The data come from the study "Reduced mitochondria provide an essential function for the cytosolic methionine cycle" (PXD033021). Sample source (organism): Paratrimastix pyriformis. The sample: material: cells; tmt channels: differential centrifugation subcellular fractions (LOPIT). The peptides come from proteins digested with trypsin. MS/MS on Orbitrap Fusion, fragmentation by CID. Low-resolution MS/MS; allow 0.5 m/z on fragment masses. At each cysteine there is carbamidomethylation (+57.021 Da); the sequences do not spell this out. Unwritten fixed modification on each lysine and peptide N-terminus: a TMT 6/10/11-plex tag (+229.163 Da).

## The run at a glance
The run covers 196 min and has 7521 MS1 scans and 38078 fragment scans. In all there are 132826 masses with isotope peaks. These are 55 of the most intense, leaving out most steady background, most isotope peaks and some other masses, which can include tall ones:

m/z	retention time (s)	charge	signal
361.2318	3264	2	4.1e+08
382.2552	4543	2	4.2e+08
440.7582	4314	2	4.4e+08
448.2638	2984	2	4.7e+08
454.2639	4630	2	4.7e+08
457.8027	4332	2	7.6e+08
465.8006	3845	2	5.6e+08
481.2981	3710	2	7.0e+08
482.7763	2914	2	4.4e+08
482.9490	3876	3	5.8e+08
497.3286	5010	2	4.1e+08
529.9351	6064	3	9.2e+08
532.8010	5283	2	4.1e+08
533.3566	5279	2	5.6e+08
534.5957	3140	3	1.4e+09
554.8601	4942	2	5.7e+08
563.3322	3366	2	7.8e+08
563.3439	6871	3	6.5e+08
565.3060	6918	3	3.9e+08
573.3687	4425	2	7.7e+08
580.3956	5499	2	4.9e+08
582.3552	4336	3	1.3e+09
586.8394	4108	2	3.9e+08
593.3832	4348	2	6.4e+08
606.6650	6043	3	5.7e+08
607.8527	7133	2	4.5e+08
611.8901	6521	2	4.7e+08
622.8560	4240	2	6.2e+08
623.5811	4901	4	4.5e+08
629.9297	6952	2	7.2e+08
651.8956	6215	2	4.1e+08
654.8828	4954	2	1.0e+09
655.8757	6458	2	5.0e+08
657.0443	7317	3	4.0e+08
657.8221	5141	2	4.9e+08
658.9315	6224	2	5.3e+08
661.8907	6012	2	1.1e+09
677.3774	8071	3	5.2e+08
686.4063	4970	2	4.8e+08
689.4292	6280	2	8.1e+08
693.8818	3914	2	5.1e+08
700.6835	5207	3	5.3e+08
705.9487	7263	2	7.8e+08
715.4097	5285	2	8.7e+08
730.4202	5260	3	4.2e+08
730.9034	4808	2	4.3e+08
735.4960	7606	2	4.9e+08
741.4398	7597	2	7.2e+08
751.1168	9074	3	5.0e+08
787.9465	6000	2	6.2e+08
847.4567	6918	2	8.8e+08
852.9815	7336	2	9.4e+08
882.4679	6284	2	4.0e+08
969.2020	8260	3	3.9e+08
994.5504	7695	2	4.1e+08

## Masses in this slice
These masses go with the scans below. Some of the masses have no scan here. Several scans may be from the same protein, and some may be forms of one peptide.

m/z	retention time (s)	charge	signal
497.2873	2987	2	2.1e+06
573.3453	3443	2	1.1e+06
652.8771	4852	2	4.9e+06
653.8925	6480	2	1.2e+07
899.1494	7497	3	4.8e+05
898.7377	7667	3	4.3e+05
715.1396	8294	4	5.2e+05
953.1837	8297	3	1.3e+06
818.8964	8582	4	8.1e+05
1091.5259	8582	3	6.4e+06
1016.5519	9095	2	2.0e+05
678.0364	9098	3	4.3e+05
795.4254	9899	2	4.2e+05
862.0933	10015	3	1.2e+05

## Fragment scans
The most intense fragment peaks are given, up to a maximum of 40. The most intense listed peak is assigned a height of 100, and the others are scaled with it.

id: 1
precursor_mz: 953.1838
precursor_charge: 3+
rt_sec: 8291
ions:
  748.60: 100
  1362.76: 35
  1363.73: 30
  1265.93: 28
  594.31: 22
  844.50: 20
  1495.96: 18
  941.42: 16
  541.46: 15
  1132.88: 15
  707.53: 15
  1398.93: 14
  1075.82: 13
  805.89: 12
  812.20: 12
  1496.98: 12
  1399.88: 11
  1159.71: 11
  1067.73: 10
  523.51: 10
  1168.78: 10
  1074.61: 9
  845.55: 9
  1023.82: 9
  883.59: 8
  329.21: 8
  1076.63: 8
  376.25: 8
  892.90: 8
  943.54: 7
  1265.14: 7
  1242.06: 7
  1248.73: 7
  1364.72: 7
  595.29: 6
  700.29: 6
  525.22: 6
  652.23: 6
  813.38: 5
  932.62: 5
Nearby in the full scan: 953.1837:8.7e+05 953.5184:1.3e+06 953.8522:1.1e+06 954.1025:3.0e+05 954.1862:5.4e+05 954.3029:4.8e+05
Top hit: VPDGVDATTYNPPNIMVHLAFK
Confidence in the match: 0.99
Alternatives: n/a
Source protein: Uncharacterized protein (PAPYR_9204, A0ABQ8UDQ1)
Fragment annotation: 376.25 is y1 +K | 523.51 is y2 +F | 707.53 is y4 +LA | 844.50 is y5 +H | 943.54 is y6 +V | 1074.61 is y7 +M | 1398.93 is y10 +PNI | 700.29 is y10²⁺ | 1495.96 is y11 +P | 748.60 is y11²⁺ | 1023.82 is y16²⁺ | 1265.14 is y21²⁺ | 329.21 is b1 +V | 541.46 is b3 +PD | 883.59 is b7 | 1248.73 is b10 +TTY | 1362.76 is b11 +N | 892.90 is b15²⁺ | 1132.88 is b19²⁺ | 1242.06 is b21²⁺ +AF | 594.31 is y3 or y8²⁺ | 845.55 is y5 13C | 1363.73 is b11 13C | 1399.88 is y10 13C | 1496.98 is y11 13C

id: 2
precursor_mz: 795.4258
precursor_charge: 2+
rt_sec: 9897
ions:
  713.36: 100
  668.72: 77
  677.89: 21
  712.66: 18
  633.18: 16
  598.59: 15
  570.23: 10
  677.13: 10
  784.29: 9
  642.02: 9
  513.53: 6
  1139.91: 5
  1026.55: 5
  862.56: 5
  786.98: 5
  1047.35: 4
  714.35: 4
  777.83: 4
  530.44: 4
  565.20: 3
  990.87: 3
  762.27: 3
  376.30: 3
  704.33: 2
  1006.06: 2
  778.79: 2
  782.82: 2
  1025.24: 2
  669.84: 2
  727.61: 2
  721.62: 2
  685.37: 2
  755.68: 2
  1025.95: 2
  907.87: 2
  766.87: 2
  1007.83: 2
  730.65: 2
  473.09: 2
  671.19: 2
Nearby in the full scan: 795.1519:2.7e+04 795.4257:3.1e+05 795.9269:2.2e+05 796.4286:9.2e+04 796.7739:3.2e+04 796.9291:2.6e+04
Top hit: YQVIEYLGSAAF
Confidence in the match: 0.60
Alternatives: n/a
Source protein: Serine/threonine-protein kinase ppk5 (PAPYR_9378, A0ABQ8U8J0), if the peptide is right
Fragment annotation: 565.20 is y6 | 862.56 is b5

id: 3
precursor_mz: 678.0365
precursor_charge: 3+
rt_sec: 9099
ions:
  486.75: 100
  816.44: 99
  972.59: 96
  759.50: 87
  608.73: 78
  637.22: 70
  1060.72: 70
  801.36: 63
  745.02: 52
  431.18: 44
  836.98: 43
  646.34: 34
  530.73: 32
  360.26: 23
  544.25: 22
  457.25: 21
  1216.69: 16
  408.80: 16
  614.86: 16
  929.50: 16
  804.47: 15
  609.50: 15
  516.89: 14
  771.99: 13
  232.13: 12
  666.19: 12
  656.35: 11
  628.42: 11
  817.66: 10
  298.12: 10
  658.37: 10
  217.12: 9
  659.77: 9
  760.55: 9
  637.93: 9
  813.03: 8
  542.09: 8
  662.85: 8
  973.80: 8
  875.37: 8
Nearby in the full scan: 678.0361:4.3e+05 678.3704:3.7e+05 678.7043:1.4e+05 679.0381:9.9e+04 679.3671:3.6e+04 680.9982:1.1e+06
Top hit: ITAMIGPFPAEMLAQGR
Confidence in the match: 0.99
Alternatives: n/a
Source protein: Serine/threonine-protein kinase ppk5 (PAPYR_9378, A0ABQ8U8J0)
Fragment annotation: 232.13 is y2 +GR | 360.26 is y3 +Q | 431.18 is y4 +A | 544.25 is y5 +L | 804.47 is y7 +EM | 875.37 is y8 +A | 972.59 is y9 +P | 486.75 is y9²⁺ | 1216.69 is y11 +PF | 608.73 is y11²⁺ | 637.22 is y12²⁺ +G | 646.34 is b4 | 816.44 is b6 +IG | 408.80 is b6²⁺ | 1060.72 is b8 +PF | 530.73 is b8²⁺ | 614.86 is b10²⁺ +PA | 745.02 is b12²⁺ +EM | 801.36 is b13²⁺ +L | 836.98 is b14²⁺ +A | 929.50 is b16²⁺ +QG | 658.37 is y6-NH3 | 628.42 is b4-H2O or y12-H2O²⁺ | 759.50 is b5 or y14²⁺

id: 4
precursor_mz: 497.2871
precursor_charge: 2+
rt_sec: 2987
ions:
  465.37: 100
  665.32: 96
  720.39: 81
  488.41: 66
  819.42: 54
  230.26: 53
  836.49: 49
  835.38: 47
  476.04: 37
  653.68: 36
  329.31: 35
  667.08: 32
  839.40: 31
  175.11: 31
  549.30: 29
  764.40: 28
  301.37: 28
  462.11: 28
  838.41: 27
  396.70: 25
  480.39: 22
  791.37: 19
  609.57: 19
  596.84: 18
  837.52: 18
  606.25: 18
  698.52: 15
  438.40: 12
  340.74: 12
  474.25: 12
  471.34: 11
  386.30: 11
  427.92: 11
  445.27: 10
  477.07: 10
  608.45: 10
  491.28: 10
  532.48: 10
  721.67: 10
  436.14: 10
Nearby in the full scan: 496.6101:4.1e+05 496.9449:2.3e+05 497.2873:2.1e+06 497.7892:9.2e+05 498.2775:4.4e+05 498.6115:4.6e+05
Top hit: VGYGNVR
Confidence in the match: 0.99
Alternatives: n/a
Source protein: ubiquitinyl hydrolase 1 (PAPYR_10742, A0ABQ8UB21)
Fragment annotation: 175.11 is y1 +R | 445.27 is y4 +GNV | 608.45 is y5 +Y | 665.32 is y6 +G | 329.31 is b1 +V | 386.30 is b2 +G | 549.30 is b3 +Y | 606.25 is b4 +G | 720.39 is b5 +N | 819.42 is b6 +V | 301.37 is a1 | 488.41 is parent-H2O²⁺

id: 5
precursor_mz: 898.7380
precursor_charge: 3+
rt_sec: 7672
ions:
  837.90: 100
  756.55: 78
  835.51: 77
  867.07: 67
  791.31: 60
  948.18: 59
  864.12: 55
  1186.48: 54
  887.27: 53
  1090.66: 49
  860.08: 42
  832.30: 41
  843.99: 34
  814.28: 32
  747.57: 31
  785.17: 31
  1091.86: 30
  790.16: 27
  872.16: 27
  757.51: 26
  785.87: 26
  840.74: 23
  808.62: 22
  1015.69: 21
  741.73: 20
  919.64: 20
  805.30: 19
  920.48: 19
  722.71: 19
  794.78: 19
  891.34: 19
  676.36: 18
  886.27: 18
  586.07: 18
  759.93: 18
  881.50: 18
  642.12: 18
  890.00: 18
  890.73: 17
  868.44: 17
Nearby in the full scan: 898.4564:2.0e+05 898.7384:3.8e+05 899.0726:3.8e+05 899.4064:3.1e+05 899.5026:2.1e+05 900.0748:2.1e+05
Top hit: ENIAVYGNPQQCQYCGQMSAF
Confidence in the match: 0.70
Alternatives: n/a
Source protein: Uncharacterized protein (PAPYR_440, A0ABQ8UXI1), if the peptide is right
Fragment annotation: 756.55 is b5 | 919.64 is b6 +Y | 1090.66 is b8 +GN | 722.71 is b11²⁺ +PQQ | 948.18 is b14²⁺ +CQY | 1186.48 is b18²⁺ | 757.51 is b5 13C

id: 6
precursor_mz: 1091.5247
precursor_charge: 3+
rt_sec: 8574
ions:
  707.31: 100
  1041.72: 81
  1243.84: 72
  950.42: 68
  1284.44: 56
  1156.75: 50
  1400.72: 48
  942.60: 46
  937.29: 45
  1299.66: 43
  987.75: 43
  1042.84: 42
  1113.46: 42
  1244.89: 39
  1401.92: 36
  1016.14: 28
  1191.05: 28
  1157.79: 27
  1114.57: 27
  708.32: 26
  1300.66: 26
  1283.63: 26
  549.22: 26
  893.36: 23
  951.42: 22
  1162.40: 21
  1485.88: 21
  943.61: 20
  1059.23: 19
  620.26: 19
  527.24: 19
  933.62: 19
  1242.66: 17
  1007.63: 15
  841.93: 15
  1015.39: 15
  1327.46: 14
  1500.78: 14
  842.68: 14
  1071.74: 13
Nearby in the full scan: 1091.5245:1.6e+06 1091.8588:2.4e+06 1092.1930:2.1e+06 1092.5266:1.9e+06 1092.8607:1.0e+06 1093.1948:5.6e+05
Top hit: VVVSNTLVDSPCCLVTGEYGWSANMER
Confidence in the match: 0.99
Alternatives: n/a
Source protein: Heat shock cognate protein 80 (PAPYR_10230, A0ABQ8UAM0)
Fragment annotation: 549.22 is y4 | 620.26 is y5 +A | 707.31 is y6 +S | 893.36 is y7 +W | 950.42 is y8 +G | 1113.46 is y9 +Y | 1242.66 is y10 +E | 1299.66 is y11 +G | 1400.72 is y12 +T | 1015.39 is y17²⁺ | 1059.23 is y18²⁺ +S | 527.24 is b3 +VVV | 942.60 is b7 | 1041.72 is b8 +V | 1156.75 is b9 +D | 1243.84 is b10 +S | 1500.78 is b12 +PC | 937.29 is b15²⁺ +CLV | 987.75 is b16²⁺ +T | 1016.14 is b17²⁺ +G | 1162.40 is b19²⁺ +EY | 1191.05 is b20²⁺ +G | 1283.63 is b21²⁺ +W | 1327.46 is b22²⁺ +S | 1071.74 is b18-H2O²⁺ | 708.32 is y6 13C | 943.61 is b7 13C | 951.42 is y8 13C | 1042.84 is b8 13C | 1114.57 is y9 13C | 1157.79 is b9 13C | 1244.89 is b10 13C | 1300.66 is y11 13C

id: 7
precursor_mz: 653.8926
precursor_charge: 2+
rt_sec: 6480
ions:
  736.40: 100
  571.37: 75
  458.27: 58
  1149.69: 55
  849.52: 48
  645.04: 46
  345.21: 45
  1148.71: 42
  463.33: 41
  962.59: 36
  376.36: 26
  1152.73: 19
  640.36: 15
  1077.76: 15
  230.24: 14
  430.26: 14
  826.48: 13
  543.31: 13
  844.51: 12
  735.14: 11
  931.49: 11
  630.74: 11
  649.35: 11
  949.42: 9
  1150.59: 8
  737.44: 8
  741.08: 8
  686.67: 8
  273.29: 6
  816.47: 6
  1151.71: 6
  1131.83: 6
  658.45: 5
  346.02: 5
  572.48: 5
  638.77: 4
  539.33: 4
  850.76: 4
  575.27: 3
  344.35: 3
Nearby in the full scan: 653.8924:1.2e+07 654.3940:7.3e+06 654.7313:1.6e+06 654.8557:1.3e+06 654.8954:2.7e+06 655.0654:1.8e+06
Top hit: DLISWSK
Confidence in the match: 0.99
Alternatives: n/a
Source protein: Uncharacterized protein (PAPYR_9204, A0ABQ8UDQ1)
Fragment annotation: 376.36 is y1 +K | 463.33 is y2 +S | 649.35 is y3 +W | 736.40 is y4 +S | 849.52 is y5 +I | 962.59 is y6 +L | 345.21 is b1 +D | 458.27 is b2 +L | 571.37 is b3 +I | 658.45 is b4 +S | 844.51 is b5 +W | 931.49 is b6 +S | 640.36 is b4-H2O | 826.48 is b5-H2O | 430.26 is a2 | 543.31 is a3 | 816.47 is a5 | 645.04 is parent-H2O²⁺ | 572.48 is b3 13C | 737.44 is y4 13C

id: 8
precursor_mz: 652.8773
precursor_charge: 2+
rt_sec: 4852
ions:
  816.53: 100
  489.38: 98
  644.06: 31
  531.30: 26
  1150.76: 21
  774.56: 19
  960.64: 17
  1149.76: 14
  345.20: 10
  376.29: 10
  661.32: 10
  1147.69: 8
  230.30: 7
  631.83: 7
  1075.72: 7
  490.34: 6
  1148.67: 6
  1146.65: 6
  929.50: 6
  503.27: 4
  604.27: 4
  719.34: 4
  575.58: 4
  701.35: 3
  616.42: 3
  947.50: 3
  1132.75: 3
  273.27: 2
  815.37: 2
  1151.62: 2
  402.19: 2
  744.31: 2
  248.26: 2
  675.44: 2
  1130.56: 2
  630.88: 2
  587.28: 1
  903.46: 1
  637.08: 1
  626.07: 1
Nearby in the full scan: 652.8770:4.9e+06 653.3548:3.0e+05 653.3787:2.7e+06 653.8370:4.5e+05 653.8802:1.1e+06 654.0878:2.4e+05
Top hit: DGEIGDLK
Confidence in the match: 0.99
Alternatives: n/a
Source protein: Uncharacterized protein (PAPYR_440, A0ABQ8UXI1)
Fragment annotation: 376.29 is y1 +K | 489.38 is y2 +L | 604.27 is y3 +D | 661.32 is y4 +G | 774.56 is y5 +I | 960.64 is y7 +GE | 345.20 is b1 +D | 402.19 is b2 +G | 531.30 is b3 +E | 701.35 is b5 +IG | 816.53 is b6 +D | 929.50 is b7 +L | 503.27 is a3 | 616.42 is a4 | 644.06 is parent-H2O²⁺ | 490.34 is y2 13C

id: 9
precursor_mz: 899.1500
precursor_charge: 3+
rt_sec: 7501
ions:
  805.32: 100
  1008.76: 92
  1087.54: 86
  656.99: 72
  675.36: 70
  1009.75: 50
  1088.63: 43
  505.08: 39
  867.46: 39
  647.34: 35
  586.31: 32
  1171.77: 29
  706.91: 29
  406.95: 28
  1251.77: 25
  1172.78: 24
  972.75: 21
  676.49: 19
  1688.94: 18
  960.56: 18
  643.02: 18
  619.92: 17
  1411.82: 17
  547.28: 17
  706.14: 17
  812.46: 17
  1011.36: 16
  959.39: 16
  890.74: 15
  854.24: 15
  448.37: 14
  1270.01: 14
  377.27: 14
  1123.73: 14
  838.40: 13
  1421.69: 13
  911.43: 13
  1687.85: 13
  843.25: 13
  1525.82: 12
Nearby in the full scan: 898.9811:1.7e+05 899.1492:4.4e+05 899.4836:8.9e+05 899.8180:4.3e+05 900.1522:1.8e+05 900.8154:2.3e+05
Top hit: AWCPVEDPAGVIYPVHGLEK
Confidence in the match: 0.99
Alternatives: n/a
Source protein: P2X purinoceptor 5 (PAPYR_4715, A0ABQ8UMA4)
Fragment annotation: 675.36 is y4 | 812.46 is y5 +H | 406.95 is y5²⁺ | 911.43 is y6 +V | 1008.76 is y7 +P | 1171.77 is y8 +Y | 586.31 is y8²⁺ | 643.02 is y9²⁺ +I | 805.32 is y13²⁺ | 647.34 is b3 +AWC | 972.75 is b6 +PVE | 1087.54 is b7 +D | 656.99 is b10²⁺ +PAG | 1411.82 is b11 +V | 1687.85 is b13 +IY | 1011.36 is b16²⁺ +PVH | 676.49 is y4 13C | 1009.75 is y7 13C | 1088.63 is b7 13C | 1172.78 is y8 13C

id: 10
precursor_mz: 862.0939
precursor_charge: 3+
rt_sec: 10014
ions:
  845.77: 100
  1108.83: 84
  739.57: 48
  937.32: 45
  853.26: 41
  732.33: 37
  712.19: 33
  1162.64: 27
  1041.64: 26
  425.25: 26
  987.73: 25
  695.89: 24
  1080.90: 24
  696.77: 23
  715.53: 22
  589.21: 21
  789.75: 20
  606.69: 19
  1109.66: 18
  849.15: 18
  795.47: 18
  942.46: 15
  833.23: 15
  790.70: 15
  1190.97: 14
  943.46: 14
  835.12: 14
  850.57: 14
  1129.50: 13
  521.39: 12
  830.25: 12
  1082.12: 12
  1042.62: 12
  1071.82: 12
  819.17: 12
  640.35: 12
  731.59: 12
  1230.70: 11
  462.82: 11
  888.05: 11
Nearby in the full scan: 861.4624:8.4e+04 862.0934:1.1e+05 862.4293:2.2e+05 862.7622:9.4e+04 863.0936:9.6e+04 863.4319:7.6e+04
Against scan 6, the neutral mass is about 688.29 Da lighter. Recurring here: scan 6's b7, b8, b15²⁺, b16²⁺ and b20²⁺. Shifted by that mass: that scan's y9 to 425.25 (y3 here), y12 to 712.19 (y6 here).
Top hit: VVVSNTLVDSPCCLVTGEYGW
Confidence in the match: 0.60
Alternatives: n/a
Source protein: Heat shock cognate protein 80 (PAPYR_10230, A0ABQ8UAM0), if the peptide is right
Fragment annotation: 425.25 is y3 +YGW | 712.19 is y6 +TGE | 942.46 is b7 | 1041.64 is b8 +V | 937.32 is b15²⁺ | 987.73 is b16²⁺ +T | 1080.90 is b18²⁺ +GE | 1190.97 is b20²⁺ +YG | 1042.62 is b8 13C

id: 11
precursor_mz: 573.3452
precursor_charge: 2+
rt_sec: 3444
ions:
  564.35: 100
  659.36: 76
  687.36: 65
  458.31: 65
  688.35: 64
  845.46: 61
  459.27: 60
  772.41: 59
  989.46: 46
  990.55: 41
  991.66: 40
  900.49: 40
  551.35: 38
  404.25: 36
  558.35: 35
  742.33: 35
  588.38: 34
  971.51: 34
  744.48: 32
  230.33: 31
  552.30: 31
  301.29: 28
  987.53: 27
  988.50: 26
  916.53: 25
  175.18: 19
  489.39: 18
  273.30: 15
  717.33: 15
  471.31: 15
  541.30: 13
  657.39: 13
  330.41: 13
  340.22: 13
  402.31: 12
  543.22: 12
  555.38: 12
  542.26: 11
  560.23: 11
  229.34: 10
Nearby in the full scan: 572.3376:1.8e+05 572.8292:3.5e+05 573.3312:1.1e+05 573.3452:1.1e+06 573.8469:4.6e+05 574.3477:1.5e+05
Top hit: ATSVALQAR
Confidence in the match: 0.99
Alternatives: n/a
Source protein: Autophagy-related protein 16 domain-containing protein (PAPYR_624, A0ABQ8UU22)
Fragment annotation: 175.18 is y1 +R | 558.35 is y5 | 657.39 is y6 +V | 744.48 is y7 +S | 845.46 is y8 +T | 301.29 is b1 +A | 402.31 is b2 +T | 489.39 is b3 +S | 588.38 is b4 +V | 659.36 is b5 +A | 772.41 is b6 +L | 900.49 is b7 +Q | 971.51 is b8 +A | 541.30 is y5-NH3 | 471.31 is b3-H2O | 273.30 is a1 | 564.35 is parent-H2O²⁺

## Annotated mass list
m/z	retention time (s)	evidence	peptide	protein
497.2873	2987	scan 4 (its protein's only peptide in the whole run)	VGYGNVR	ubiquitinyl hydrolase 1 (A0ABQ8UB21) (rests on one peptide)
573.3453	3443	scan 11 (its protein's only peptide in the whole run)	ATSVALQAR	Autophagy-related protein 16 domain-containing protein (A0ABQ8UU22) (rests on one peptide)
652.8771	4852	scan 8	DGEIGDLK	Uncharacterized protein (A0ABQ8UXI1)
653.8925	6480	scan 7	DLISWSK	Uncharacterized protein (A0ABQ8UDQ1)
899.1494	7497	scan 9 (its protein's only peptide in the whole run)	AWCPVEDPAGVIYPVHGLEK	P2X purinoceptor 5 (A0ABQ8UMA4) (rests on one peptide)
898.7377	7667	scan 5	ENIAVYGNPQQCQYCGQMSAF (uncertain)	Uncharacterized protein (A0ABQ8UXI1), if the peptide is right
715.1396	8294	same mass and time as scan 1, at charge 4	VPDGVDATTYNPPNIMVHLAFK	Uncharacterized protein (A0ABQ8UDQ1)
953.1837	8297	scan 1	VPDGVDATTYNPPNIMVHLAFK	Uncharacterized protein (A0ABQ8UDQ1)
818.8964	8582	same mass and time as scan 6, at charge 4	VVVSNTLVDSPCCLVTGEYGWSANMER	Heat shock cognate protein 80 (A0ABQ8UAM0)
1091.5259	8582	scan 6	VVVSNTLVDSPCCLVTGEYGWSANMER	Heat shock cognate protein 80 (A0ABQ8UAM0)
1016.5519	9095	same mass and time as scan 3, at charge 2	ITAMIGPFPAEMLAQGR	Serine/threonine-protein kinase ppk5 (A0ABQ8U8J0)
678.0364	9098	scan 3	ITAMIGPFPAEMLAQGR	Serine/threonine-protein kinase ppk5 (A0ABQ8U8J0)
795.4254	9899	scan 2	YQVIEYLGSAAF (uncertain)	Serine/threonine-protein kinase ppk5 (A0ABQ8U8J0), if the peptide is right
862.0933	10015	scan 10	VVVSNTLVDSPCCLVTGEYGW (uncertain)	Heat shock cognate protein 80 (A0ABQ8UAM0), if the peptide is right

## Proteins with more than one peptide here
- Scans 1 and 7: 2 peptides of Uncharacterized protein (PAPYR_9204, A0ABQ8UDQ1). These scans cover residues 167-188 and 218-224 of its 232 residues.